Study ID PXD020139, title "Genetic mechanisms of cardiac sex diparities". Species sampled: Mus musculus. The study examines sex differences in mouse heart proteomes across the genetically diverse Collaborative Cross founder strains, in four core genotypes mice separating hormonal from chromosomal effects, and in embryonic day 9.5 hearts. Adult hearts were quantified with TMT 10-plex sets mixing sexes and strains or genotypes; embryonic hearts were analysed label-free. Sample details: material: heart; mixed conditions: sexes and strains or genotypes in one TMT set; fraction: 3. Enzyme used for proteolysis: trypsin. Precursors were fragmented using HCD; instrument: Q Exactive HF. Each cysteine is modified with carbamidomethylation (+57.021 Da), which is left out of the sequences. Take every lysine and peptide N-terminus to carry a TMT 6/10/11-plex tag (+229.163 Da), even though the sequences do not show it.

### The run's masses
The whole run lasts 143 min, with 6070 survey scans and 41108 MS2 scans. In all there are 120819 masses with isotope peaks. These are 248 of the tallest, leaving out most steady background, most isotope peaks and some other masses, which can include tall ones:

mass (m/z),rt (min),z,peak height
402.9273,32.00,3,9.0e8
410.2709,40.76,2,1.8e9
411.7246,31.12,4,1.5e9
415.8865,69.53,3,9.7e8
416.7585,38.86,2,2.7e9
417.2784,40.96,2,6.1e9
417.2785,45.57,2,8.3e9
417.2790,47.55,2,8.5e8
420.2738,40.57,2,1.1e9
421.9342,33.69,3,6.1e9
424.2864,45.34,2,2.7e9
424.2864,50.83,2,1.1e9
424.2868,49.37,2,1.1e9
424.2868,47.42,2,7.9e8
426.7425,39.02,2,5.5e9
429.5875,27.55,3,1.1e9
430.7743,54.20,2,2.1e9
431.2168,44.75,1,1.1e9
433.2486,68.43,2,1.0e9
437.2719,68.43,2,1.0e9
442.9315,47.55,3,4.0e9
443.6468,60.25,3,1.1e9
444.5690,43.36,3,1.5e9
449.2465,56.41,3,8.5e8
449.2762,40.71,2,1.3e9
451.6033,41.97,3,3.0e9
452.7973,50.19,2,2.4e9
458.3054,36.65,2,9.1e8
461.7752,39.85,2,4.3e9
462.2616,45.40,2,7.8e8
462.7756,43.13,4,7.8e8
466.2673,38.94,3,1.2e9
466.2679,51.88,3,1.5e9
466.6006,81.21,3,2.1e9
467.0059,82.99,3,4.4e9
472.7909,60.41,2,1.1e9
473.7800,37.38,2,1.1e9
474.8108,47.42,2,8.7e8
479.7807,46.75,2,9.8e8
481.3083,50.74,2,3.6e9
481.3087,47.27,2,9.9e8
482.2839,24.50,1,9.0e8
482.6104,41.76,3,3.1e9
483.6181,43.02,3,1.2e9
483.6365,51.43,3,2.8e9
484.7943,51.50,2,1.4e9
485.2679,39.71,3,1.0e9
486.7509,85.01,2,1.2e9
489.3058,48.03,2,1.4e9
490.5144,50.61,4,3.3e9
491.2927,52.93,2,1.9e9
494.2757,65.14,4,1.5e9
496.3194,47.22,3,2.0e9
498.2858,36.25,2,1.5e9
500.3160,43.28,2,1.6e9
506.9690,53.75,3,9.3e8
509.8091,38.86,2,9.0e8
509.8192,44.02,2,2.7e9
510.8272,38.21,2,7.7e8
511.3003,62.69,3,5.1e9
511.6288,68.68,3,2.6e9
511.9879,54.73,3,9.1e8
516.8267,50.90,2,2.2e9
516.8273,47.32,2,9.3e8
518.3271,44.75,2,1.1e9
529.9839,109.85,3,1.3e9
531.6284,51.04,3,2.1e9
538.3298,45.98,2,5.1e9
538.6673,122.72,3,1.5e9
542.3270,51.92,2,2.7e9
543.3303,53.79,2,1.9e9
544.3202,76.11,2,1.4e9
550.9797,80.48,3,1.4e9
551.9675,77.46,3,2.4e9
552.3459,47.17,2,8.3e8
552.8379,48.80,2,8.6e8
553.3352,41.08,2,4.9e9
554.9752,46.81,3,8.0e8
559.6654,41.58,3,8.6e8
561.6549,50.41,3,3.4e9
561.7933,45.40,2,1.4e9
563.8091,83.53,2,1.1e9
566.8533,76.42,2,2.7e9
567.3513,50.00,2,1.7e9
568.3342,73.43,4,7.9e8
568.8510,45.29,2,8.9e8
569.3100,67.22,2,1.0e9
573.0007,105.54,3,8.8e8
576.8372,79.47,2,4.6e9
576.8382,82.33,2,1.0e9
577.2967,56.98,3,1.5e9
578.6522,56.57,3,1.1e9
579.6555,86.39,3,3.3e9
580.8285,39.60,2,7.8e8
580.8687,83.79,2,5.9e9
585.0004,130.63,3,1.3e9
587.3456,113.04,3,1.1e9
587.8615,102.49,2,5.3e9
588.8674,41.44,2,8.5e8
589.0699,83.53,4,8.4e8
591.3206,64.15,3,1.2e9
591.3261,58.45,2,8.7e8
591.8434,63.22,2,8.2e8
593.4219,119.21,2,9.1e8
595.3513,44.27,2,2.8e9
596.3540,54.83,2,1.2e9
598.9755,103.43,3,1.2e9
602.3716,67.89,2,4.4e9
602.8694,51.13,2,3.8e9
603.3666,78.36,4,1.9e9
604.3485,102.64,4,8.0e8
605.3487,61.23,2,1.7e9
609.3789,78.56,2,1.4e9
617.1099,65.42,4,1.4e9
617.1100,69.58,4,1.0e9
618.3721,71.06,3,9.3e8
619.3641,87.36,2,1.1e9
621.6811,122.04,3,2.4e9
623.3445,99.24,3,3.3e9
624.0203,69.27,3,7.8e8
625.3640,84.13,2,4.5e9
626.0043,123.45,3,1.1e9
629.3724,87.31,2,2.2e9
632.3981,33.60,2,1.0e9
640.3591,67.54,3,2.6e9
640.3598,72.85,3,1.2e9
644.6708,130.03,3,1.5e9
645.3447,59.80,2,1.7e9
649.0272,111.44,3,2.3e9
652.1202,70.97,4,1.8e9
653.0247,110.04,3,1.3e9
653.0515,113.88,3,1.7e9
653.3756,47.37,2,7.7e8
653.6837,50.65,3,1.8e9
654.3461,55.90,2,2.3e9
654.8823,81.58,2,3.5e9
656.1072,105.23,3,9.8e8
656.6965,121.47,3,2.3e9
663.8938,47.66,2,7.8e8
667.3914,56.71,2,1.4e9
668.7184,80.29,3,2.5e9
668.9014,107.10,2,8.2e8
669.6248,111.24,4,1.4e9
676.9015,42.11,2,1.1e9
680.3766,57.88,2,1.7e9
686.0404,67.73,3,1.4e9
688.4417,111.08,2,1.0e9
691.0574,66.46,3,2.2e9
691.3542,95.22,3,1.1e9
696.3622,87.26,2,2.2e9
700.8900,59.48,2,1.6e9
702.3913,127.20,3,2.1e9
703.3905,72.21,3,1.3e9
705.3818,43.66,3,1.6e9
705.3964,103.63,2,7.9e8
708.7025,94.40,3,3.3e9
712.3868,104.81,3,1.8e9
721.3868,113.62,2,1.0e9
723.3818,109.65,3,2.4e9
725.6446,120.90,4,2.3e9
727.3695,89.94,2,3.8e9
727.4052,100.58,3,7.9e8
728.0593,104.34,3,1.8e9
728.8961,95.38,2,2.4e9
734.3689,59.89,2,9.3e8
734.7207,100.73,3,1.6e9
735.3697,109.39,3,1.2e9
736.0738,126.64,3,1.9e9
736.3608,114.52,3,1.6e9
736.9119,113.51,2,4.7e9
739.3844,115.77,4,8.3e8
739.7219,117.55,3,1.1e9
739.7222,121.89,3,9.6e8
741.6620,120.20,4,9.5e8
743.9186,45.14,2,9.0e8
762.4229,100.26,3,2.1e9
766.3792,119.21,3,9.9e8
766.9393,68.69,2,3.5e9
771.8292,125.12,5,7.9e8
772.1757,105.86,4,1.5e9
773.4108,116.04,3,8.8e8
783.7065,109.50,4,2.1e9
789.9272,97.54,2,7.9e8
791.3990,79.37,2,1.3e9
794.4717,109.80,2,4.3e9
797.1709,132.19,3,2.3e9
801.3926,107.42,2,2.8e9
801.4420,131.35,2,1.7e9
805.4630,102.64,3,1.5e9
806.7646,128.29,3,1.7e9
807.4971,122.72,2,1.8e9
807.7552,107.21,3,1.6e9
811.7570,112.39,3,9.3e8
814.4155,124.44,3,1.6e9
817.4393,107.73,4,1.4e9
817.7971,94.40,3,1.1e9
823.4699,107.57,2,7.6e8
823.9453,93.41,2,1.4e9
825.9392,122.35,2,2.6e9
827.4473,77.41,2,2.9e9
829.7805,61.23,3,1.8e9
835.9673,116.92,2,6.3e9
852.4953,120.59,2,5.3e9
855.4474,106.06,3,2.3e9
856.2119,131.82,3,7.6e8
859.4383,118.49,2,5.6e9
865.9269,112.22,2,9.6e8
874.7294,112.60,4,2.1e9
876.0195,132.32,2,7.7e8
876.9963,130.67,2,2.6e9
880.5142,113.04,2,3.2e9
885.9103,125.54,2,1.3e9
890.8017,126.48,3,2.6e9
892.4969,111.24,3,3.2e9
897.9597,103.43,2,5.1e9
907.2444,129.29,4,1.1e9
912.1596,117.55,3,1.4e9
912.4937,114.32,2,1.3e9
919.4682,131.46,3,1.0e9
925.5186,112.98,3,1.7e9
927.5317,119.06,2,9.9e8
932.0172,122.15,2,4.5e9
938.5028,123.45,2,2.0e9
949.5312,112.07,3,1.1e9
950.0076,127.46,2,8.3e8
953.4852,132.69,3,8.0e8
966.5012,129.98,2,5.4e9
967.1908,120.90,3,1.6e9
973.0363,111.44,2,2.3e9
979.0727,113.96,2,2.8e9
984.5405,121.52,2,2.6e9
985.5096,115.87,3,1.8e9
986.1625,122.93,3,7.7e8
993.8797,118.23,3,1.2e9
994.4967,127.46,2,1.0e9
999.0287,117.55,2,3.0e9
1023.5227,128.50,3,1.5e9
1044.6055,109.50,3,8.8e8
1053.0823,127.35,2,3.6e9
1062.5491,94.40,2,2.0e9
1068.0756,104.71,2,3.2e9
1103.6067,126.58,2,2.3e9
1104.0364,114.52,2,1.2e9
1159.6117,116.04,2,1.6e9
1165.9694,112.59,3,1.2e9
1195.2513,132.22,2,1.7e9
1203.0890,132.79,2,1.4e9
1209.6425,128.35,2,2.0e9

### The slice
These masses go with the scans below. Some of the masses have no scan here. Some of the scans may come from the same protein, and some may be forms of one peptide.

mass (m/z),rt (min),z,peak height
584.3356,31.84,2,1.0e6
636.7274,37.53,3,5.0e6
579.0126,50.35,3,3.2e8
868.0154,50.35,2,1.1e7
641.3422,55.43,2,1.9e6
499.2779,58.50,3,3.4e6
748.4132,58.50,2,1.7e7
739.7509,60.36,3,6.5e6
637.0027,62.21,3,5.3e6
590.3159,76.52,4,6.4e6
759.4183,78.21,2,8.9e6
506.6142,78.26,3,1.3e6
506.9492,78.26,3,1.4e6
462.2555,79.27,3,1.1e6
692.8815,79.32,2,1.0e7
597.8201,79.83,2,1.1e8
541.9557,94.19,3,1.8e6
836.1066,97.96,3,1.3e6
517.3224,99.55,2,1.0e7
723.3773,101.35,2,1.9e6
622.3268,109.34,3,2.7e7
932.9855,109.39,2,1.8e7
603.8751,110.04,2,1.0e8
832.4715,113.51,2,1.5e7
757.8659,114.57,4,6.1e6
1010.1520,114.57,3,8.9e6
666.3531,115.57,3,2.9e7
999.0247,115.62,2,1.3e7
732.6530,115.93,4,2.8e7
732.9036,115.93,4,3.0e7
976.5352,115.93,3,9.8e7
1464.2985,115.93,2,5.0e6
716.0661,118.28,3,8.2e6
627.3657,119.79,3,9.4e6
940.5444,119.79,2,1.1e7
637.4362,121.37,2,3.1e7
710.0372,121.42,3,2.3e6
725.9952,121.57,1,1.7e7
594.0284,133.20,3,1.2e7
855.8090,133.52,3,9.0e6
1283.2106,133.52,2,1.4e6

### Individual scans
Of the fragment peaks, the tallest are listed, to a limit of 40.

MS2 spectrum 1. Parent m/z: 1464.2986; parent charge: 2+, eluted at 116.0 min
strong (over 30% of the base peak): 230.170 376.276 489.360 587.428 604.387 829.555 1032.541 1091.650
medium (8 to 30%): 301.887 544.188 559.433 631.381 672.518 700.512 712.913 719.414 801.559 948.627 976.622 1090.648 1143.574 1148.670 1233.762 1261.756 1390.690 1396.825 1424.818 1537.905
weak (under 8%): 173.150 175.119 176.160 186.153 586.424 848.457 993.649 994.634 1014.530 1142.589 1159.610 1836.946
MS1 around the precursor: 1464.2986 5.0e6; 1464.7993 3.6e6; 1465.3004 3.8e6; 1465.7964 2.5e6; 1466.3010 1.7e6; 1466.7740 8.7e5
Candidates, best first:
1. KLEFDGLYITEQPSEDDIK - confident, 99%
From: Ryanodine receptor 2 (Ryr2, E9Q401) (or a close relative)
Identified fragments: intact tag 230.170; y(1) 376.276; y(2) 489.360; internal-PSEDD 544.188; a(1) 559.433; b(1) 587.428; y(3) 604.387; a(2) 672.518; b(2) 700.512; y(4) 719.414; a(3) 801.559; b(3) 829.555; y(5) 848.457; a(4) 948.627; b(4) 976.622; y(7)-H2O 1014.530; y(7) 1032.541; b(5) 1091.650; y(8)-H2O 1142.589; y(8)-NH3 1143.574; b(6) 1148.670; a(7) 1233.762; b(7) 1261.756; y(10) 1390.690; a(8) 1396.825; b(8) 1424.818; b(9) 1537.905; y(14) 1836.946

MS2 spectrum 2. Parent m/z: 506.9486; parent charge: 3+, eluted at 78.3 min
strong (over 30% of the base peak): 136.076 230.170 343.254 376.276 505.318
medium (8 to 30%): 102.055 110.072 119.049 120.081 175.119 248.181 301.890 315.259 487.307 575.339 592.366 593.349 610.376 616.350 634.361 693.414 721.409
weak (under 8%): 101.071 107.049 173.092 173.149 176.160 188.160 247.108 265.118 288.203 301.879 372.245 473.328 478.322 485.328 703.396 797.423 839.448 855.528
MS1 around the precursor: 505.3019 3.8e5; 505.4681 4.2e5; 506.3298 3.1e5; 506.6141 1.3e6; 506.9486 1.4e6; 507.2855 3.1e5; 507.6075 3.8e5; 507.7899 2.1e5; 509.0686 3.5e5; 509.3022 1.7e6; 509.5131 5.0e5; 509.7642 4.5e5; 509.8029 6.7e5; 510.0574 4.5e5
Candidates, best first:
1. LYSQYEEK picked at isotope +1 - confident, 99%
From: Myocardial zonula adherens protein (Myzap, Q3UIJ9)
Identified fragments: immonium Q 101.071; immonium E 102.055; immonium Y 136.076; intact tag 230.170; a(1) 315.259; b(1) 343.254; y(1) 376.276; a(2) 478.322; y(2)-H2O 487.307; y(2) 505.318; b(3)-H2O 575.339; b(3) 593.349; y(3)-H2O 616.350; y(3) 634.361; a(4) 693.414; b(4)-H2O 703.396; b(4) 721.409; y(4) 797.423

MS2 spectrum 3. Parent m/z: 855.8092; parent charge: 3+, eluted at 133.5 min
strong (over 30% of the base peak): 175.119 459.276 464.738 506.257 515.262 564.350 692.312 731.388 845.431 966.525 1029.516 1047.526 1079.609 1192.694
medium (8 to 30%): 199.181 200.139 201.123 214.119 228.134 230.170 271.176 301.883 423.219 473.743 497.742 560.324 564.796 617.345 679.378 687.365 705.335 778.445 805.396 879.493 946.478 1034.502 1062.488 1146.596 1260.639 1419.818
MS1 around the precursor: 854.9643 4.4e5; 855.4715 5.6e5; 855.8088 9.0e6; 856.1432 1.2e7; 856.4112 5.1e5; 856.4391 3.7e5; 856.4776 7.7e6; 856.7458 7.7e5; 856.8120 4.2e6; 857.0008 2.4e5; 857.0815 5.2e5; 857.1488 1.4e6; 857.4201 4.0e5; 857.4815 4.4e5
Candidates, best first:
1. TQTGNNTTVNIIISTVDYLLR - confident, 99%
From: Ryanodine receptor 2 (Ryr2, E9Q401)
Identified fragments: y(1) 175.119; internal-NI-CO 200.139; internal-TV 201.123; internal-VN 214.119; internal-NI 228.134; intact tag 230.170; y(2)-NH3 271.176; b(2) 459.276; b(3) 560.324; y(4) 564.350; b(4) 617.345; y(5) 679.378; b(5) 731.388; y(6) 778.445; b(6) 845.431; y(7) 879.493; b(7) 946.478; y(8) 966.525; b(8)-H2O 1029.516; b(8) 1047.526; y(9) 1079.609; b(9) 1146.596; y(10) 1192.694; b(10) 1260.639; y(12) 1419.818

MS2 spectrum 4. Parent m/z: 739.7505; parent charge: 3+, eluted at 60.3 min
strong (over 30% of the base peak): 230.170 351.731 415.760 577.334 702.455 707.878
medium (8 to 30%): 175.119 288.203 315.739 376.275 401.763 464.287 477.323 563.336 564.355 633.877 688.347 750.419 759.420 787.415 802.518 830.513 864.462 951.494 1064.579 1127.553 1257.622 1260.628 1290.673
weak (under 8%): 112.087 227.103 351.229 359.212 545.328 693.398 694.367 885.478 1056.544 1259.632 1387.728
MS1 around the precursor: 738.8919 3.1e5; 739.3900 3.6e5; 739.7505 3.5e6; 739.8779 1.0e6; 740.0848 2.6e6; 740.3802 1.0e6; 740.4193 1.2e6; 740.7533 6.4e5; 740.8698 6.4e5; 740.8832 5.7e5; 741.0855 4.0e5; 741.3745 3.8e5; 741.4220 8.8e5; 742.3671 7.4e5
Candidates, best first:
1. KDQPPELSNGESTK - confident, 99%
From: Myocardial zonula adherens protein (Myzap, Q3UIJ9)
Identified fragments: internal-PE 227.103; intact tag 230.170; b(2)²⁺ 351.731; y(1) 376.275; b(3)²⁺ 415.760; b(4)²⁺ 464.287; y(2) 477.323; y(3) 564.355; b(6)²⁺ 577.334; b(7)²⁺ 633.877; y(4) 693.398; y(11)²⁺ 694.367; b(2) 702.455; y(5) 750.419; a(3) 802.518; b(3) 830.513; y(6) 864.462; y(7) 951.494; y(8) 1064.579; y(10) 1290.673; y(11) 1387.728

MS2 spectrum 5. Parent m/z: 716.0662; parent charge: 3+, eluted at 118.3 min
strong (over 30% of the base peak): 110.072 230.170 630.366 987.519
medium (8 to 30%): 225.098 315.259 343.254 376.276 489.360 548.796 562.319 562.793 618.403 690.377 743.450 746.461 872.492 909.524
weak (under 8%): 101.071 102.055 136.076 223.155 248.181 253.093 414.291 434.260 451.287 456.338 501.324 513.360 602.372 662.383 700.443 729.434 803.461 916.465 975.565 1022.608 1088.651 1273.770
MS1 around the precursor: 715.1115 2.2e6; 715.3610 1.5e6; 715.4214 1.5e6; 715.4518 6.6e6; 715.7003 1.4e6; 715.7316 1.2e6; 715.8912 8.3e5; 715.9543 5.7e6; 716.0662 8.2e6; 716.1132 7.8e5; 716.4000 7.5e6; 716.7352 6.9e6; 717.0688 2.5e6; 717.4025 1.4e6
Candidates, best first:
1. LASEIEDHIYQELK - confident, 99%
From: Transcription elongation factor A protein 3 (Tcea3, P23881)
Identified fragments: immonium Q 101.071; immonium E 102.055; immonium H 110.072; immonium Y 136.076; internal-DH-CO 225.098; intact tag 230.170; internal-DH 253.093; a(1) 315.259; b(1) 343.254; y(1) 376.276; b(2) 414.291; y(2) 489.360; b(3) 501.324; b(8)²⁺ 562.793; a(4) 602.372; y(3) 618.403; b(4) 630.366; y(4)-NH3 729.434; b(5) 743.450; y(4) 746.461; b(6) 872.492; y(5) 909.524; b(7) 987.519; y(6) 1022.608

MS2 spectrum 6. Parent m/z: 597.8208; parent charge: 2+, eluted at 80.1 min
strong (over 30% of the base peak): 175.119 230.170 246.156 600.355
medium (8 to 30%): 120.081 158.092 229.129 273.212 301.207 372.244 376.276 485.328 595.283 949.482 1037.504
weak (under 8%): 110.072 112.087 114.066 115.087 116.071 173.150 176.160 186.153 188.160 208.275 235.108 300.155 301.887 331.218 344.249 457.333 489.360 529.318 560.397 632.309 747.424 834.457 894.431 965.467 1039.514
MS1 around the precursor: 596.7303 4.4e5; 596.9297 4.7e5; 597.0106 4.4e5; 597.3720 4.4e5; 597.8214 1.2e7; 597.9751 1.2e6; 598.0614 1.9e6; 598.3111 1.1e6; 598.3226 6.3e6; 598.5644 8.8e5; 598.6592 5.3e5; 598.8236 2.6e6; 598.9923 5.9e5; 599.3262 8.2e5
Candidates, best first:
1. AALDFSDAR - confident, 99%
From: Ryanodine receptor 2 (Ryr2, E9Q401)
Identified fragments: immonium R-NH3 112.087; immonium F 120.081; y(1)-NH3 158.092; y(1) 175.119; y(2)-NH3 229.129; intact tag 230.170; internal-FS 235.108; y(2) 246.156; a(1) 273.212; internal-ALD 300.155; b(1) 301.207; a(2) 344.249; b(2) 372.244; a(3) 457.333; b(3) 485.328; y(5) 595.283; b(4) 600.355; b(5) 747.424; b(6) 834.457; y(8) 894.431; b(7) 949.482

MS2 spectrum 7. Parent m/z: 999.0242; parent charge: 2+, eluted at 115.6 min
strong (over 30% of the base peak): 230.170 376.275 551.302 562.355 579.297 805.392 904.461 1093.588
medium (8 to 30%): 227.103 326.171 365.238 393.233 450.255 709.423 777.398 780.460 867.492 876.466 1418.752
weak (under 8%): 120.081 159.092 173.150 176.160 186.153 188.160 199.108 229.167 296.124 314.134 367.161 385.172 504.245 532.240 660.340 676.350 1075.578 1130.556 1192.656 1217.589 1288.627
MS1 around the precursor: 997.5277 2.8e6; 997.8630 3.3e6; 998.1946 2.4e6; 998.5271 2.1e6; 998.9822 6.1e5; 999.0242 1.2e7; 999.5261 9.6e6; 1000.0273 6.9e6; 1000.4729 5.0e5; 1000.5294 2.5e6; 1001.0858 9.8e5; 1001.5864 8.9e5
Candidates, best first:
1. YGEPEVPESAFWK - confident, 99%
From: Ryanodine receptor 2 (Ryr2, E9Q401)
Identified fragments: immonium F 120.081; immonium W 159.092; internal-EP-CO 199.108; internal-EP 227.103; intact tag 230.170; internal-PES-H2O 296.124; internal-PES 314.134; internal-PEV 326.171; a(1) 365.238; y(1) 376.275; internal-PESA 385.172; b(1) 393.233; b(2) 450.255; internal-PESAF 532.240; a(3) 551.302; y(2) 562.355; b(3) 579.297; b(4) 676.350; y(3) 709.423; a(5) 777.398; y(4) 780.460; b(5) 805.392; y(5) 867.492; a(6) 876.466; b(6) 904.461; y(7)-H2O 1075.578; y(7) 1093.588; b(8) 1130.556; y(8) 1192.656; b(9) 1217.589; b(10) 1288.627; y(10) 1418.752

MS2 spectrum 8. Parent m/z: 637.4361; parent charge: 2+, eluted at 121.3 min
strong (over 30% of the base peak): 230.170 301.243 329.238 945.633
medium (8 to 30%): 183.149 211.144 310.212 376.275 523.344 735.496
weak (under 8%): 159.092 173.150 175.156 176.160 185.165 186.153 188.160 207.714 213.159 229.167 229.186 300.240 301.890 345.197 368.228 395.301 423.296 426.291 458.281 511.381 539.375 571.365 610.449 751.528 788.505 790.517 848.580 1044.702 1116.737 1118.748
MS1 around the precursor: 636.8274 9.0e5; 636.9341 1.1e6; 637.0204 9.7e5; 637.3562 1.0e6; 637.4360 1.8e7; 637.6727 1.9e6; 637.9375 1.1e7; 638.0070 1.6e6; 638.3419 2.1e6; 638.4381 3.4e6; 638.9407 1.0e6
Candidates, best first:
1. VPLVIFK - confident, 98%
From: Ryanodine receptor 2 (Ryr2, E9Q401) (or a close relative)
Identified fragments: internal-PL-CO 183.149; internal-LV-CO 185.165; internal-PL 211.144; internal-LV 213.159; intact tag 230.170; a(1) 301.243; internal-PLV 310.212; b(1) 329.238; y(1) 376.275; internal-PLVI 423.296; b(2) 426.291; a(3) 511.381; y(2) 523.344; b(3) 539.375; y(4) 735.496; b(5) 751.528; y(5) 848.580; y(6) 945.633

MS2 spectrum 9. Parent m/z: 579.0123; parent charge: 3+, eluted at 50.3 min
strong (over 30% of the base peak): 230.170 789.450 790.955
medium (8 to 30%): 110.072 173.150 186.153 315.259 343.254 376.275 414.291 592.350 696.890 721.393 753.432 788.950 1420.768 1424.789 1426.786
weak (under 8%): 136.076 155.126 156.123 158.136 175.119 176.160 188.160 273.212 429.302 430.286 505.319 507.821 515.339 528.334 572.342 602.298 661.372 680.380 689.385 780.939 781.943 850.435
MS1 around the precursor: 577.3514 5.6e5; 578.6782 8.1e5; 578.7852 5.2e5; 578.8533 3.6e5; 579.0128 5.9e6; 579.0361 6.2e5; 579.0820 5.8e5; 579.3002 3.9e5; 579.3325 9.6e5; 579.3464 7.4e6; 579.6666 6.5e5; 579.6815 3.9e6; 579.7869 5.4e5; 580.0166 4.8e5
Candidates, best first:
1. LANKEESEK - confident, 99%
From: Ryanodine receptor 2 (Ryr2, E9Q401)
Identified fragments: intact tag 230.170; a(1) 315.259; b(1) 343.254; y(1) 376.275; b(2) 414.291; y(2) 505.319; b(5)²⁺ 507.821; b(3) 528.334; b(6)²⁺ 572.342; y(3) 592.350; y(7)²⁺ 661.372; b(8)²⁺ 680.380; y(8)²⁺ 696.890; y(4) 721.393; y(5) 850.435

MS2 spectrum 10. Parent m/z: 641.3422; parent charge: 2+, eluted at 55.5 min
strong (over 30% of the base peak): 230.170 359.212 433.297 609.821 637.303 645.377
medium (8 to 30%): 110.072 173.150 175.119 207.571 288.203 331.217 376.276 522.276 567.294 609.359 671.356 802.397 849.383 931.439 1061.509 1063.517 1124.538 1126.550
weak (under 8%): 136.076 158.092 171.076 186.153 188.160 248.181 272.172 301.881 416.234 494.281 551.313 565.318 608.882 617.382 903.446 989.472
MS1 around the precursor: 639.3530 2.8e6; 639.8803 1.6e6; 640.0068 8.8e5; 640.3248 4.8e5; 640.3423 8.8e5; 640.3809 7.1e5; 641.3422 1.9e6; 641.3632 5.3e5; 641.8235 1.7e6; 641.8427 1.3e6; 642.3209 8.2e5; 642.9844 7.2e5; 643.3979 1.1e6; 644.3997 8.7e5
Candidates, best first:
1. EYDPDGK - probable, 95%
From: Ryanodine receptor 2 (Ryr2, E9Q401) (or a close relative)
Identified fragments: immonium Y 136.076; intact tag 230.170; a(1) 331.217; b(1) 359.212; y(1) 376.276; y(2) 433.297; a(2) 494.281; b(2) 522.276; b(3) 637.303; y(4) 645.377; b(5) 849.383

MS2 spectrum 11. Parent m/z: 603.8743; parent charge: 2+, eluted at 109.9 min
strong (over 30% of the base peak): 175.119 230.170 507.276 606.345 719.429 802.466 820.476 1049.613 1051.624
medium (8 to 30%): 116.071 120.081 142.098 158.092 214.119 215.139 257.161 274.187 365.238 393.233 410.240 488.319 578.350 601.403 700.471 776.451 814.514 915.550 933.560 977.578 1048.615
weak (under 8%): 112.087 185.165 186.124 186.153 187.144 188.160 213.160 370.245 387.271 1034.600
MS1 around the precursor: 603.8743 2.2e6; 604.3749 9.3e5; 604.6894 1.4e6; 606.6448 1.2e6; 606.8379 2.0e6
Candidates, best first:
1. YNVLTLVR - confident, 99%
From: Ryanodine receptor 2 (Ryr2, E9Q401)
Identified fragments: immonium R-NH3 112.087; y(1)-NH3 158.092; y(1) 175.119; internal-VL-CO 185.165; internal-NV-CO 186.124; internal-LT-CO 187.144; internal-VL 213.160; internal-NV 214.119; internal-LT 215.139; intact tag 230.170; y(2)-NH3 257.161; y(2) 274.187; a(1) 365.238; y(3)-NH3 370.245; y(3) 387.271; b(1) 393.233; y(4) 488.319; b(2) 507.276; a(3) 578.350; y(5) 601.403; b(3) 606.345; y(6) 700.471; b(4) 719.429; b(5)-H2O 802.466; y(7) 814.514; b(5) 820.476; b(6)-H2O 915.550; b(6) 933.560

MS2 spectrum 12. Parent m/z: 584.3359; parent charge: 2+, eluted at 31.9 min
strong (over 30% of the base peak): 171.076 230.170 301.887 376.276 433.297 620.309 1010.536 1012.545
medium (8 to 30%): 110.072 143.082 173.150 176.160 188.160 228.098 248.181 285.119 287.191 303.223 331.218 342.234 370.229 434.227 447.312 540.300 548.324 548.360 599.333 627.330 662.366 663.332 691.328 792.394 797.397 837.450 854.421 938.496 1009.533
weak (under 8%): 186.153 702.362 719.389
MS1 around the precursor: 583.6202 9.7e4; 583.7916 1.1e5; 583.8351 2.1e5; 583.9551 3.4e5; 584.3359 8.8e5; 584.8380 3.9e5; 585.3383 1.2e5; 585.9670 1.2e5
Candidates, best first:
1. TSSDTAK - probable, 95%
From: Ryanodine receptor 2 (Ryr2, E9Q401)
Identified fragments: intact tag 230.170; a(1) 303.223; b(1) 331.218; y(1) 376.276; y(2) 447.312; y(3) 548.360; b(4) 620.309; b(6) 792.394; y(6) 837.450

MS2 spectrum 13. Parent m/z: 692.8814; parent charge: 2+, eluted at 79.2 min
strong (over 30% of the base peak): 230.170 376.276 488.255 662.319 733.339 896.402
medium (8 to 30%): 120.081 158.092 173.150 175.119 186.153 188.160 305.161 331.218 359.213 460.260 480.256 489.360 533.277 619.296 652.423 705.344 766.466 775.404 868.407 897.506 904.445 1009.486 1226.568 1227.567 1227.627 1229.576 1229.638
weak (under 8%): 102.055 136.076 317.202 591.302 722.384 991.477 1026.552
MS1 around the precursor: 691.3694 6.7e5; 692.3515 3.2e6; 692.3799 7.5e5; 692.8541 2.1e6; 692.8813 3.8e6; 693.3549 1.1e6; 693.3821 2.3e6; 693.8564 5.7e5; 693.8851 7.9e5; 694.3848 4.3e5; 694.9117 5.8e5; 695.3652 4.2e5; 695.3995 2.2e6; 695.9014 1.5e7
Candidates, best first:
1. EEMNYIK - confident, 99%
From: Myocardial zonula adherens protein (Myzap, Q3UIJ9)
Identified fragments: immonium E 102.055; immonium Y 136.076; intact tag 230.170; a(1) 331.218; b(1) 359.213; y(1) 376.276; a(2) 460.260; b(2) 488.255; y(2) 489.360; a(3) 591.302; b(3) 619.296; y(3) 652.423; a(4) 705.344; b(4) 733.339; y(4) 766.466; a(5) 868.407; b(5) 896.402; y(5) 897.506; b(6)-H2O 991.477; b(6) 1009.486; y(6) 1026.552

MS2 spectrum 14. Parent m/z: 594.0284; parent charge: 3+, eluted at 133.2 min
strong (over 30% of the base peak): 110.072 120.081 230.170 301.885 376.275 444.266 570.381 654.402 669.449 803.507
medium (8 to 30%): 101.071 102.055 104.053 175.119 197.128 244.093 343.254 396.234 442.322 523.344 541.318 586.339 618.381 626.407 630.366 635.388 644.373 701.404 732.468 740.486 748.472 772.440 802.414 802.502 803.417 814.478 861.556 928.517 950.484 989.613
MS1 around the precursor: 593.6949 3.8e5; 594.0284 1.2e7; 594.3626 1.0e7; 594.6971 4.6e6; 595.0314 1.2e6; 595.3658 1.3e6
Candidates, best first:
1. VDPLHQLILLFSR - confident, 99%
From: Ryanodine receptor 2 (Ryr2, E9Q401)
Identified fragments: immonium Q 101.071; immonium H 110.072; immonium F 120.081; y(1) 175.119; intact tag 230.170; b(5)²⁺ 396.234; b(2) 444.266; b(3) 541.318; a(4) 626.407; y(5) 635.388; b(4) 654.402; y(6) 748.472; y(7) 861.556; y(8) 989.613

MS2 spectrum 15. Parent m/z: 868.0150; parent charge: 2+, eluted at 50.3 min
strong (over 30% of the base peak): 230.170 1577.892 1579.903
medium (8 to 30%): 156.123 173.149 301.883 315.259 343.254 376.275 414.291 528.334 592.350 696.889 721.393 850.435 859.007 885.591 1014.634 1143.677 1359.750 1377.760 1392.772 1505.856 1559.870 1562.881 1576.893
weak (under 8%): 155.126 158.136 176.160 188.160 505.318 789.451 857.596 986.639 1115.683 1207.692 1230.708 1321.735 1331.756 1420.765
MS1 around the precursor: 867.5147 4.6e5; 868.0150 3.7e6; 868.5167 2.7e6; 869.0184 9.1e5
Same neutral mass as scan 9, at another charge and at about the same time. The peaks in common include scan 9's b(2), b(3), y(1), y(2), y(3), y(4), y(5) and y(8)²⁺.
Candidates, best first:
1. LANKEESEK - confident, 99%
From: Ryanodine receptor 2 (Ryr2, E9Q401)
Identified fragments: intact tag 230.170; a(1) 315.259; b(1) 343.254; y(1) 376.275; b(2) 414.291; y(2) 505.318; b(3) 528.334; y(3) 592.350; y(8)²⁺ 696.889; y(4) 721.393; y(5) 850.435; a(4) 857.596; prec-H2O²⁺ 859.007; b(4) 885.591; a(5) 986.639; b(5) 1014.634; a(6) 1115.683; b(6) 1143.677; y(6) 1207.692; b(7) 1230.708; y(7) 1321.735; a(8) 1331.756; b(8) 1359.750; y(8) 1392.772

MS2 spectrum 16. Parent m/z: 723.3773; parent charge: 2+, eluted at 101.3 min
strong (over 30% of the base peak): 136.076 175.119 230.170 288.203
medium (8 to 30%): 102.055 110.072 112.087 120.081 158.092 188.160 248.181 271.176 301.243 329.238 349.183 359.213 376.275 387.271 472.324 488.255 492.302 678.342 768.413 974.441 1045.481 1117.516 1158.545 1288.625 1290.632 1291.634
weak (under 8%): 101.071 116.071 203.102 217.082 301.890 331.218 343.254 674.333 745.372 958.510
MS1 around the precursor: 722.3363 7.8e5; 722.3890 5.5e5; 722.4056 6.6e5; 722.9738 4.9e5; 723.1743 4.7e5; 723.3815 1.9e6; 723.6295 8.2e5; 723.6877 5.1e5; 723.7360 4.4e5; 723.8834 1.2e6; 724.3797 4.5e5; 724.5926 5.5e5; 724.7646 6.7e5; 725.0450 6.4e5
Candidates, best first:
1. EEWANDALLR - probable, 90%
Identified fragments: immonium E 102.055; immonium R-NH3 112.087; y(1)-NH3 158.092; y(1) 175.119; intact tag 230.170; y(2)-NH3 271.176; y(2) 288.203; a(1) 331.218; b(1) 359.213; y(4) 472.324; b(2) 488.255; b(3) 674.333; b(4) 745.372; y(8) 958.510; b(6) 974.441; b(7) 1045.481
Another precursor seems to contribute: VYFEISESSR, charge 2, m/z 723.38; its peaks: y(3) 349.183; b(2) 492.302; y(6) 678.342; b(4) 768.413; y(9) 1117.516

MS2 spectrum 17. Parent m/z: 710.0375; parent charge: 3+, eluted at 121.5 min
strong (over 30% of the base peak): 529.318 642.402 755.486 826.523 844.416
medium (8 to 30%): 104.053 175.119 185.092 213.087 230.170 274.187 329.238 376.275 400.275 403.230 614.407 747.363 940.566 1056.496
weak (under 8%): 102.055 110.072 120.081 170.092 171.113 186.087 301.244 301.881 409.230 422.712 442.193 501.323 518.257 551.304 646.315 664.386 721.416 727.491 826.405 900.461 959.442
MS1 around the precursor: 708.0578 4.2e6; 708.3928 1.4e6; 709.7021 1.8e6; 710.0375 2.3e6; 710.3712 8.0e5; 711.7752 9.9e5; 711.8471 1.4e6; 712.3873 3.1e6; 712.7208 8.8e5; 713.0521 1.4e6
Candidates, best first:
1. VAELLANMPDPTQDEVR picked at isotope +1 - confident, 99%
From: Ryanodine receptor 2 (Ryr2, E9Q401)
Identified fragments: immonium E 102.055; immonium M 104.053; y(1) 175.119; internal-PD-CO 185.092; internal-AN 186.087; internal-PD 213.087; intact tag 230.170; y(2) 274.187; a(1) 301.244; b(1) 329.238; b(2) 400.275; y(3) 403.230; y(7)²⁺ 422.712; internal-DPTQ 442.193; a(3) 501.323; y(4) 518.257; b(3) 529.318; a(4) 614.407; b(4) 642.402; y(5) 646.315; a(5) 727.491; y(6) 747.363; b(5) 755.486; y(7)-H2O 826.405; b(6) 826.523; y(7) 844.416; b(7) 940.566; y(8) 959.442; y(9) 1056.496

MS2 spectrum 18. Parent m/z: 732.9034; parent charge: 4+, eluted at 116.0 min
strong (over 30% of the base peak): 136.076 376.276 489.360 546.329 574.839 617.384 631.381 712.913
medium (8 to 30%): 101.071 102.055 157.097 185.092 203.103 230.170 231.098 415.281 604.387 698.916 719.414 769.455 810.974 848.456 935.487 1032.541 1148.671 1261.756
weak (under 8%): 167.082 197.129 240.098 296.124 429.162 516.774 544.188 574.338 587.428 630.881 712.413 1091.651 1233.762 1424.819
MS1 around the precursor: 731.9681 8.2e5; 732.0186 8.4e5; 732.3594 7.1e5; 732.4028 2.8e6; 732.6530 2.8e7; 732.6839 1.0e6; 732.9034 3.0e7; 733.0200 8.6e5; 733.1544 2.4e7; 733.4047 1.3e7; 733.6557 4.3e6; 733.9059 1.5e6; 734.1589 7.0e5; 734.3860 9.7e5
Candidates, best first:
1. KLEFDGLYITEQPSEDDIK picked at isotope +1 - confident, 99%
From: Ryanodine receptor 2 (Ryr2, E9Q401) (or a close relative)
Identified fragments: immonium Q 101.071; immonium E 102.055; immonium Y 136.076; internal-PS-CO 157.097; internal-PS-H2O 167.082; internal-PS 185.092; internal-TE-CO 203.103; intact tag 230.170; internal-TE 231.098; y(1) 376.276; b(3)²⁺ 415.281; internal-PSED 429.162; y(2) 489.360; y(7)²⁺ 516.774; internal-PSEDD 544.188; b(5)²⁺ 546.329; b(6)²⁺ 574.839; b(1) 587.428; y(3) 604.387; b(7)²⁺ 631.381; b(8)²⁺ 712.913; y(4) 719.414; b(9)²⁺ 769.455; b(10)-H2O²⁺ 810.974; y(5) 848.456; y(6) 935.487; y(7) 1032.541; b(5) 1091.651; b(6) 1148.671; a(7) 1233.762; b(7) 1261.756; b(8) 1424.819

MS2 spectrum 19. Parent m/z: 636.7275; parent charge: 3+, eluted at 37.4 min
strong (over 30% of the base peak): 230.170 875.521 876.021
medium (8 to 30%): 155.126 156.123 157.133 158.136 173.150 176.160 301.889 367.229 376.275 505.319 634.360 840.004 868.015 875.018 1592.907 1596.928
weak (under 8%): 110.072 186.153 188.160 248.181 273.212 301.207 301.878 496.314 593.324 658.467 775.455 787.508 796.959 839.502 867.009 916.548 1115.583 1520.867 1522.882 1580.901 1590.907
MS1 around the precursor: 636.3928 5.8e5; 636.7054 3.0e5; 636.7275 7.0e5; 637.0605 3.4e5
Candidates, best first:
1. AKEEKEEK picked at isotope +1 - probable, 90%
From: Ryanodine receptor 2 (Ryr2, E9Q401)
Identified fragments: intact tag 230.170; a(1) 273.212; b(1) 301.207; y(1) 376.275; y(4)²⁺ 496.314; y(2) 505.319; y(3) 634.360; b(2) 658.467; b(3) 787.508; b(4) 916.548

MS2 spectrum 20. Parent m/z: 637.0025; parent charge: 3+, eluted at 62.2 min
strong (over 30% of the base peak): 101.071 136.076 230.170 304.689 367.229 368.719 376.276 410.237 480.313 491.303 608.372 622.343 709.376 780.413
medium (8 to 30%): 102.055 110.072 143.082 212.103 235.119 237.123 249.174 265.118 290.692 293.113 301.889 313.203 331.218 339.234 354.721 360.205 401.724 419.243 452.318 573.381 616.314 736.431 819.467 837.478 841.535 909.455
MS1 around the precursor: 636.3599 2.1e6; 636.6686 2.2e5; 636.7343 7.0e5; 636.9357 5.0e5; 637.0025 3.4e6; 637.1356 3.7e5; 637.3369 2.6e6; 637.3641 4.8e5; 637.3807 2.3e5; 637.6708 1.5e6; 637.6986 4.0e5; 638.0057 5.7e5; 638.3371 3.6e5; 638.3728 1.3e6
Candidates, best first:
1. HLQQTYEASMDK - confident, 99%
From: Myocardial zonula adherens protein (Myzap, Q3UIJ9)
Identified fragments: immonium Q 101.071; immonium E 102.055; immonium H 110.072; immonium Y 136.076; intact tag 230.170; internal-TY-CO 237.123; internal-TY 265.118; internal-YE 293.113; b(3)²⁺ 304.689; a(1) 339.234; b(4)-NH3²⁺ 360.205; b(1) 367.229; b(4)²⁺ 368.719; y(1) 376.276; b(5)-H2O²⁺ 410.237; b(5)²⁺ 419.243; a(2) 452.318; b(2) 480.313; y(2) 491.303; b(3) 608.372; y(3) 622.343; y(4) 709.376; b(4) 736.431; y(5) 780.413; b(5)-H2O 819.467; b(5) 837.478; y(6) 909.455

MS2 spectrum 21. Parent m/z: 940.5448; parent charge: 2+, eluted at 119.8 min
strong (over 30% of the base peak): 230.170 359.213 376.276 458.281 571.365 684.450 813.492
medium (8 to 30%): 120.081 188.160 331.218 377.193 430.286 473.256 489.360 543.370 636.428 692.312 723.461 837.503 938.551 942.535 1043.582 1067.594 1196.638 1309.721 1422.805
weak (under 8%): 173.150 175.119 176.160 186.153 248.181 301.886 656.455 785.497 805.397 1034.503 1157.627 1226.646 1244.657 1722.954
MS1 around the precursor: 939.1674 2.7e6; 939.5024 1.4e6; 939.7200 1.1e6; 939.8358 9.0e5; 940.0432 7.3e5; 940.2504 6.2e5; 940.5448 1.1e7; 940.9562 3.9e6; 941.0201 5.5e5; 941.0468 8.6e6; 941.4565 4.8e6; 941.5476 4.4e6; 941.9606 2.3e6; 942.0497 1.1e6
Candidates, best first:
1. EVLLEETNSFLK - confident, 99%
From: Myocardial zonula adherens protein (Myzap, Q3UIJ9)
Identified fragments: immonium F 120.081; intact tag 230.170; a(1) 331.218; b(1) 359.213; y(1) 376.276; a(2) 430.286; b(2) 458.281; y(2) 489.360; a(3) 543.370; b(3) 571.365; y(3) 636.428; a(4) 656.455; b(4) 684.450; y(4) 723.461; a(5) 785.497; b(5) 813.492; y(5) 837.503; y(6) 938.551; b(6) 942.535; b(7) 1043.582; y(7) 1067.594; b(8) 1157.627; y(8) 1196.638; b(9)-H2O 1226.646; b(9) 1244.657; y(9) 1309.721; y(10) 1422.805

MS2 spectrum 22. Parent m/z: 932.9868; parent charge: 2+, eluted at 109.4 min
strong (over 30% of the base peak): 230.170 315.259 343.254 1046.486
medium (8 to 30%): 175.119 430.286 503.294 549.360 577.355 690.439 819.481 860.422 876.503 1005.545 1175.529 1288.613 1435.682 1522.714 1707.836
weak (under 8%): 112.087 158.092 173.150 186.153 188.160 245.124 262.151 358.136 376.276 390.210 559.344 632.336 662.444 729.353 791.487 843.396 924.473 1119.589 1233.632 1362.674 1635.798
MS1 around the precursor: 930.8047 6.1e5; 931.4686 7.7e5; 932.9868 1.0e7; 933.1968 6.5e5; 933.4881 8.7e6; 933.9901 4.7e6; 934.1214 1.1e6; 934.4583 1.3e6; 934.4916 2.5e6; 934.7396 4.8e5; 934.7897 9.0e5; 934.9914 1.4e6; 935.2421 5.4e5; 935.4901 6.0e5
Candidates, best first:
1. ISFLEGENNELQSR - confident, 99%
From: Myocardial zonula adherens protein (Myzap, Q3UIJ9)
Identified fragments: immonium R-NH3 112.087; y(1)-NH3 158.092; y(1) 175.119; intact tag 230.170; y(2)-NH3 245.124; y(2) 262.151; a(1) 315.259; b(1) 343.254; internal-ENN 358.136; y(3) 390.210; b(2) 430.286; y(4) 503.294; a(3) 549.360; b(3)-H2O 559.344; b(3) 577.355; y(5) 632.336; a(4) 662.444; b(4) 690.439; y(6)-NH3 729.353; a(5) 791.487; b(5) 819.481; y(7)-NH3 843.396; y(7) 860.422; b(6) 876.503; prec-NH3²⁺ 924.473; b(7) 1005.545; y(9) 1046.486; b(8) 1119.589; y(10) 1175.529; b(9) 1233.632; y(11) 1288.613; b(10) 1362.674; y(12) 1435.682; y(13) 1522.714

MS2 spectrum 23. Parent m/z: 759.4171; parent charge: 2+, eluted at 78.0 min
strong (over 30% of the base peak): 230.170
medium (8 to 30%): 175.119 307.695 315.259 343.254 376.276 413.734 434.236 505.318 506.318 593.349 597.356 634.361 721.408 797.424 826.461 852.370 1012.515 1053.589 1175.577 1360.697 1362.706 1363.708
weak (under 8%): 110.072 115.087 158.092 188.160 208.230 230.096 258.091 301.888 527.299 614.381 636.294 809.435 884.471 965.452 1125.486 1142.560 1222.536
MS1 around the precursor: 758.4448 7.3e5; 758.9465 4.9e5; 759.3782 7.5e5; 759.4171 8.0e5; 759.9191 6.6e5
Candidates, best first:
1. LYSQYEEK - confident, 99%
From: Myocardial zonula adherens protein (Myzap, Q3UIJ9)
Identified fragments: intact tag 230.170; a(1) 315.259; b(1) 343.254; y(1) 376.276; y(2) 505.318; b(2) 506.318; b(3) 593.349; y(3) 634.361; b(4) 721.408; y(4) 797.424; b(5) 884.471; y(6) 1012.515; b(7) 1142.560; y(7) 1175.577

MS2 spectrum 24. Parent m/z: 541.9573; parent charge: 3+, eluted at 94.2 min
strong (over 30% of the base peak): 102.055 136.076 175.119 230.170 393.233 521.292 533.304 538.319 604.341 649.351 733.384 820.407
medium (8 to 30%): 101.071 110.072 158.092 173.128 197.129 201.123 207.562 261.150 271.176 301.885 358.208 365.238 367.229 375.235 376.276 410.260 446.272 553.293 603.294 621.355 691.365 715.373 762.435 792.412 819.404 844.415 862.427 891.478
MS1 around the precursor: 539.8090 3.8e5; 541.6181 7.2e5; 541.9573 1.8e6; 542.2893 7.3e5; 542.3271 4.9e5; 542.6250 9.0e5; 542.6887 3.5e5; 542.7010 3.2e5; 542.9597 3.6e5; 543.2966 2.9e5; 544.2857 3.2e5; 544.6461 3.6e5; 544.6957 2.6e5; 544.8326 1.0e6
Candidates, best first:
1. YQQLEEASASLR - confident, 99%
From: Myocardial zonula adherens protein (Myzap, Q3UIJ9)
Identified fragments: immonium Q 101.071; immonium E 102.055; immonium Y 136.076; y(1)-NH3 158.092; internal-SL-CO 173.128; y(1) 175.119; internal-SL 201.123; intact tag 230.170; y(2)-NH3 271.176; y(3)-NH3 358.208; a(1) 365.238; y(3) 375.235; b(1) 393.233; y(4) 446.272; b(2) 521.292; y(5) 533.304; y(6) 604.341; a(3) 621.355; b(3) 649.351; y(7)-H2O 715.373; y(7) 733.384; b(4) 762.435; y(8)-H2O 844.415; y(8) 862.427; b(5) 891.478

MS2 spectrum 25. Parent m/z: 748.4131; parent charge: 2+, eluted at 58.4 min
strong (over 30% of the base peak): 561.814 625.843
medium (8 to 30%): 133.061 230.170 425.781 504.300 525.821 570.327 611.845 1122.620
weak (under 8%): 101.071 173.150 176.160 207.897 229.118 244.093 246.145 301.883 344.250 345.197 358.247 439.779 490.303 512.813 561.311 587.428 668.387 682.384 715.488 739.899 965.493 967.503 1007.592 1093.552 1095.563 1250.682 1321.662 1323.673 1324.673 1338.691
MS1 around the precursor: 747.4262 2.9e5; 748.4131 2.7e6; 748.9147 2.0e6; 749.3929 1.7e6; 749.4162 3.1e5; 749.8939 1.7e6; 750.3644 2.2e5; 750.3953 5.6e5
Candidates, best first:
1. KQYEDQLN - confident, 98%
From: Ryanodine receptor 2 (Ryr2, E9Q401)
Identified fragments: immonium Q 101.071; y(1) 133.061; y(2)-NH3 229.118; intact tag 230.170; internal-DQ 244.093; y(2) 246.145; b(4)²⁺ 504.300; b(5)²⁺ 561.814; b(1) 587.428; b(6)²⁺ 625.843; b(7)²⁺ 682.384; b(2) 715.488; prec-NH3²⁺ 739.899; b(4) 1007.592; b(5) 1122.620; b(6) 1250.682

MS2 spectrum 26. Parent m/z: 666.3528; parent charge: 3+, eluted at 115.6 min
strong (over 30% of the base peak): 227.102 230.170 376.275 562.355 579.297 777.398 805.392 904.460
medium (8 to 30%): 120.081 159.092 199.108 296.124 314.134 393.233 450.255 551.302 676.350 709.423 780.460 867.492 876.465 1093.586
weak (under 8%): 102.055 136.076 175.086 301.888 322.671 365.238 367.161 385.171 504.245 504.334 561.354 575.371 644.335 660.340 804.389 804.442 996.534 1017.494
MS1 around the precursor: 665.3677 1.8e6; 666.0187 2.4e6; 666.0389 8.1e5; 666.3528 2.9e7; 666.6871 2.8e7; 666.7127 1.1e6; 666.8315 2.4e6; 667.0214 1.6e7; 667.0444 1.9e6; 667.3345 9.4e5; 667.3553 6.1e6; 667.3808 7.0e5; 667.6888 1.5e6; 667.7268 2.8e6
The same neutral mass as scan 7, at another charge and at about the same time. Shared peaks include scan 7's b(5), b(6), y(1), y(2), y(3), y(4), y(5) and y(7).
Candidates, best first:
1. YGEPEVPESAFWK - confident, 99%
From: Ryanodine receptor 2 (Ryr2, E9Q401)
Identified fragments: immonium E 102.055; immonium F 120.081; immonium Y 136.076; immonium W 159.092; internal-EP-CO 199.108; internal-EP 227.102; intact tag 230.170; internal-PES-H2O 296.124; internal-PES 314.134; a(1) 365.238; y(1) 376.275; internal-PESA 385.171; b(1) 393.233; b(2) 450.255; a(3) 551.302; y(2) 562.355; b(3) 579.297; b(4) 676.350; y(3) 709.423; a(5) 777.398; y(4) 780.460; b(5) 805.392; y(5) 867.492; a(6) 876.465; b(6) 904.460; y(6) 996.534; y(7) 1093.586

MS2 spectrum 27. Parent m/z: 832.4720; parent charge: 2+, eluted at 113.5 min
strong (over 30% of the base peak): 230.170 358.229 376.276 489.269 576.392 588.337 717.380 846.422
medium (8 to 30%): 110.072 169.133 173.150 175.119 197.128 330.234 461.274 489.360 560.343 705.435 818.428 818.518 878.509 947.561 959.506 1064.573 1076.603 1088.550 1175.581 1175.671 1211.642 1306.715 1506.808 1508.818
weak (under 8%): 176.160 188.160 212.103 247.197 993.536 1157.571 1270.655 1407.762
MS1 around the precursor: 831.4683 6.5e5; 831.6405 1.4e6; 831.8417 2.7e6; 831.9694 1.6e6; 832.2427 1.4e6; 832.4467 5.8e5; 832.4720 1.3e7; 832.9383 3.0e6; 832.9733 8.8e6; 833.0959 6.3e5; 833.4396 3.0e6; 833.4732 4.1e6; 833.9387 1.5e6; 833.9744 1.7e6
Candidates, best first:
1. QMVEEIESLK - confident, 99%
From: Myocardial zonula adherens protein (Myzap, Q3UIJ9)
Identified fragments: intact tag 230.170; a(1) 330.234; b(1) 358.229; y(1) 376.276; a(2) 461.274; b(2) 489.269; y(2) 489.360; a(3) 560.343; y(3) 576.392; b(3) 588.337; y(4) 705.435; b(4) 717.380; a(5) 818.428; y(5) 818.518; b(5) 846.422; y(6) 947.561; b(6) 959.506; y(7) 1076.603; b(7) 1088.550; b(8)-H2O 1157.571; b(8) 1175.581; y(8) 1175.671; b(9)-H2O 1270.655; y(9) 1306.715

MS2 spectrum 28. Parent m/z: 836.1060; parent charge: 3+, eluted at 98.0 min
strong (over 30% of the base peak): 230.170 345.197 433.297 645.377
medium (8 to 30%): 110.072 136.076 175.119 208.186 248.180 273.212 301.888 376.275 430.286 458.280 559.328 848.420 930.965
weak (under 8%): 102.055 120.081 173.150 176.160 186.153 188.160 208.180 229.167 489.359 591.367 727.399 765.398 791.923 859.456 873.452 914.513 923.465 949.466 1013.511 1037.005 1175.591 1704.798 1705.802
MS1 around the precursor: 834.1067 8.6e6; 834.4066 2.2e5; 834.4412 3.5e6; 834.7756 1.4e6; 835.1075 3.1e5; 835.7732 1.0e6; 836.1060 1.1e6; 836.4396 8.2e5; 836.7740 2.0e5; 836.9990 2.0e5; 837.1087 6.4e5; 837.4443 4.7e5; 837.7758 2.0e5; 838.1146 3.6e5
Candidates, best first:
1. DLTSSDTFKEYDPDGK picked at isotope +1 - confident, 99%
From: Ryanodine receptor 2 (Ryr2, E9Q401) (or a close relative)
Identified fragments: immonium E 102.055; immonium F 120.081; immonium Y 136.076; intact tag 230.170; b(1) 345.197; y(1) 376.275; a(2) 430.286; y(2) 433.297; b(2) 458.280; b(3) 559.328; y(4) 645.377; b(9)²⁺ 727.399; internal-KEYD 765.398; b(10)²⁺ 791.923; b(6) 848.420; b(11)²⁺ 873.452; y(6) 923.465; b(12)²⁺ 930.965; b(7) 949.466; b(14)²⁺ 1037.005

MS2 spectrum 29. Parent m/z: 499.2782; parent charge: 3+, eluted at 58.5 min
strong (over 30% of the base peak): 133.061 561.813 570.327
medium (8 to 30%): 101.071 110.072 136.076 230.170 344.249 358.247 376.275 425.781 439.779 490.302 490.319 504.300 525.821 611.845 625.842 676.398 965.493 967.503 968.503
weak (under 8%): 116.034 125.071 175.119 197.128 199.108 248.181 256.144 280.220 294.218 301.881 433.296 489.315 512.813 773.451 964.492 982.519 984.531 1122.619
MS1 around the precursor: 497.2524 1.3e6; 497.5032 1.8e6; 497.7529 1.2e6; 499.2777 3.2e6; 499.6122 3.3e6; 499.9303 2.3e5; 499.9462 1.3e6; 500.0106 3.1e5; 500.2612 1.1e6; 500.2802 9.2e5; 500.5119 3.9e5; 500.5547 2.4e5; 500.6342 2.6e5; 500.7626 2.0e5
The same neutral mass as scan 25, at another charge and at about the same time. Recurring here: scan 25's b(4)²⁺, b(5), b(5)²⁺, b(6)²⁺ and y(1).
Candidates, best first:
1. KQYEDQLN - confident, 99%
From: Ryanodine receptor 2 (Ryr2, E9Q401)
Identified fragments: immonium Q 101.071; y(1)-NH3 116.034; y(1) 133.061; immonium Y 136.076; intact tag 230.170; b(1)²⁺ 294.218; b(2)²⁺ 358.247; b(3)²⁺ 439.779; b(4)²⁺ 504.300; b(5)²⁺ 561.813; b(6)²⁺ 625.842; b(5) 1122.619

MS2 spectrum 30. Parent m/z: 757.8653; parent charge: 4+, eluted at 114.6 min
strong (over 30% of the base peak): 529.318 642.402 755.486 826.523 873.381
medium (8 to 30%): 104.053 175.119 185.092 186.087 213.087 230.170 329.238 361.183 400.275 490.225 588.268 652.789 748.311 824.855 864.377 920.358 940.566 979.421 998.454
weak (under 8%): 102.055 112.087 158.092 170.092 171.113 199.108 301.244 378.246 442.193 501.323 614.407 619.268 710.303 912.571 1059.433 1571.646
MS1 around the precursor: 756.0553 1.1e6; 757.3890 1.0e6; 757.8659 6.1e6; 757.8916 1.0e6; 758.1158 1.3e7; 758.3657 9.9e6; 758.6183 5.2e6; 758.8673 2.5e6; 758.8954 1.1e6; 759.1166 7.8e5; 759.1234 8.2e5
Candidates, best first:
1. VAELLANMPDPTQDEVRGDEEEGER - confident, 99%
From: Ryanodine receptor 2 (Ryr2, E9Q401)
Identified fragments: immonium E 102.055; immonium M 104.053; immonium R-NH3 112.087; y(1)-NH3 158.092; internal-PT-CO 171.113; y(1) 175.119; internal-PD-CO 185.092; internal-AN 186.087; internal-PT 199.108; internal-PD 213.087; intact tag 230.170; a(1) 301.244; b(1) 329.238; y(3) 361.183; b(2) 400.275; internal-DPTQ 442.193; y(4) 490.225; a(3) 501.323; b(3) 529.318; y(10)²⁺ 588.268; a(4) 614.407; y(5) 619.268; b(4) 642.402; y(11)²⁺ 652.789; y(12)²⁺ 710.303; y(6) 748.311; b(5) 755.486; y(14)²⁺ 824.855; b(6) 826.523; y(15)-H2O²⁺ 864.377; y(15)²⁺ 873.381; a(7) 912.571; y(8) 920.358; b(7) 940.566; y(17)²⁺ 979.421; y(9)-NH3 1059.433

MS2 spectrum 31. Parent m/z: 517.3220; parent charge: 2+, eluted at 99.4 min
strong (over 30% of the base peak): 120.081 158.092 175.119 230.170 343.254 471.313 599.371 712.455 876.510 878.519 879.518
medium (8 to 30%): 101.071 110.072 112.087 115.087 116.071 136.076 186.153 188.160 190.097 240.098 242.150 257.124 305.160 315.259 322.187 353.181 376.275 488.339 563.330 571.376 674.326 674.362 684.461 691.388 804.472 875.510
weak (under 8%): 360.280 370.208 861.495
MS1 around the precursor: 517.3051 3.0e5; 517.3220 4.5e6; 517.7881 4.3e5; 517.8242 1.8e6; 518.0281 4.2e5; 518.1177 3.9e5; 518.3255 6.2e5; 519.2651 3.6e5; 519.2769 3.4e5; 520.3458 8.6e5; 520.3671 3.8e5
Candidates, best first:
1. LQALGFR - possible, 40%
2. something unlisted - possible, 60%
From: Fas-activated serine/threonine kinase (Fastk, Q9JIX9), if the peptide is right
Identified fragments: immonium Q 101.071; immonium R-NH3 112.087; immonium F 120.081; y(1)-NH3 158.092; y(1) 175.119; intact tag 230.170; internal-ALG 242.150; y(2)-NH3 305.160; a(1) 315.259; y(2) 322.187; b(1) 343.254; internal-QALG 370.208; b(2) 471.313; y(5) 563.330; y(6)-NH3 674.362; a(5) 684.461; y(6) 691.388; b(5) 712.455

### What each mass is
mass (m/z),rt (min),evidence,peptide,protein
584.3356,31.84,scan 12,TSSDTAK,Ryr2
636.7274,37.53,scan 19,AKEEKEEK picked at isotope +1,Ryr2
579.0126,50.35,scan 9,LANKEESEK,Ryr2
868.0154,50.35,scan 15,LANKEESEK,Ryr2
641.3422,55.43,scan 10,EYDPDGK,Ryr2 (or a close relative)
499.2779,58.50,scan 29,KQYEDQLN,Ryr2
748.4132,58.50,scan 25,KQYEDQLN,Ryr2
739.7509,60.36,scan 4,KDQPPELSNGESTK,Myzap
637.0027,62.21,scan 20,HLQQTYEASMDK,Myzap
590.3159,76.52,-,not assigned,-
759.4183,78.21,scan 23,LYSQYEEK,Myzap
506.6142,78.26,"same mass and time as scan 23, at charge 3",LYSQYEEK,Myzap
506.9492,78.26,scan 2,LYSQYEEK picked at isotope +1,Myzap
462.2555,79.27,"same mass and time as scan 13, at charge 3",EEMNYIK,Myzap
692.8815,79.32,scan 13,EEMNYIK,Myzap
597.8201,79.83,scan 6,AALDFSDAR,Ryr2
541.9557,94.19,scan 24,YQQLEEASASLR,Myzap
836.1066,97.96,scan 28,DLTSSDTFKEYDPDGK picked at isotope +1,Ryr2 (or a close relative)
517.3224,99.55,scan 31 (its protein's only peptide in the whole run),LQALGFR (only a guess),"Fastk, if the peptide is right (rests on one peptide)"
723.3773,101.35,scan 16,EEWANDALLR,-
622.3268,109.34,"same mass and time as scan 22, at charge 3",ISFLEGENNELQSR,Myzap
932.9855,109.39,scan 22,ISFLEGENNELQSR,Myzap
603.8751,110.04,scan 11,YNVLTLVR,Ryr2
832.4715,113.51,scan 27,QMVEEIESLK,Myzap
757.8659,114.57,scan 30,VAELLANMPDPTQDEVRGDEEEGER,Ryr2
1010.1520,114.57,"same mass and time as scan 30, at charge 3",VAELLANMPDPTQDEVRGDEEEGER,Ryr2
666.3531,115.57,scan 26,YGEPEVPESAFWK,Ryr2
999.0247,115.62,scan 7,YGEPEVPESAFWK,Ryr2
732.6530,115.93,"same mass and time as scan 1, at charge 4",KLEFDGLYITEQPSEDDIK,Ryr2 (or a close relative)
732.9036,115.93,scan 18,KLEFDGLYITEQPSEDDIK picked at isotope +1,Ryr2 (or a close relative)
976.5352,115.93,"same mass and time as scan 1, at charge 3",KLEFDGLYITEQPSEDDIK,Ryr2 (or a close relative)
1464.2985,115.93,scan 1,KLEFDGLYITEQPSEDDIK,Ryr2 (or a close relative)
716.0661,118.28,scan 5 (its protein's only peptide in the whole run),LASEIEDHIYQELK,Tcea3 (rests on one peptide)
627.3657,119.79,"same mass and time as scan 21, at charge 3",EVLLEETNSFLK,Myzap
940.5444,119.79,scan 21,EVLLEETNSFLK,Myzap
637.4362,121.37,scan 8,VPLVIFK,Ryr2 (or a close relative)
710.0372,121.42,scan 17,VAELLANMPDPTQDEVR picked at isotope +1,Ryr2
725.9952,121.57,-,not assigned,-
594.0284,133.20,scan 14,VDPLHQLILLFSR,Ryr2
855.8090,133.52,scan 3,TQTGNNTTVNIIISTVDYLLR,Ryr2
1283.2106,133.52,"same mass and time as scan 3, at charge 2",TQTGNNTTVNIIISTVDYLLR,Ryr2

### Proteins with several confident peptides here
- Scans 1, 3, 6, 7, 8, 9, 10, 11, 12, 14, 15, 17, 18, 19, 25, 26, 28, 29 and 30: 15 peptides of Ryanodine receptor 2 (Ryr2, E9Q401). These scans cover residues 3660-3672, 3859-3879, 4024-4039, 4214-4222, 4249-4256, 4326-4350, 4423-4430, 4468-4480, 4535-4541, 4594-4600, 4608-4626, 4674-4682 and 4959-4966 of its 4966 residues. 4 of the peptides could also come from a close relative.
- Scans 2, 4, 13, 20, 21, 22, 23, 24 and 27: 8 peptides of Myocardial zonula adherens protein (Myzap, Q3UIJ9). These scans cover residues 52-65, 99-105, 194-205, 245-252, 265-276, 339-350, 369-378 and 395-408 of its 466 residues.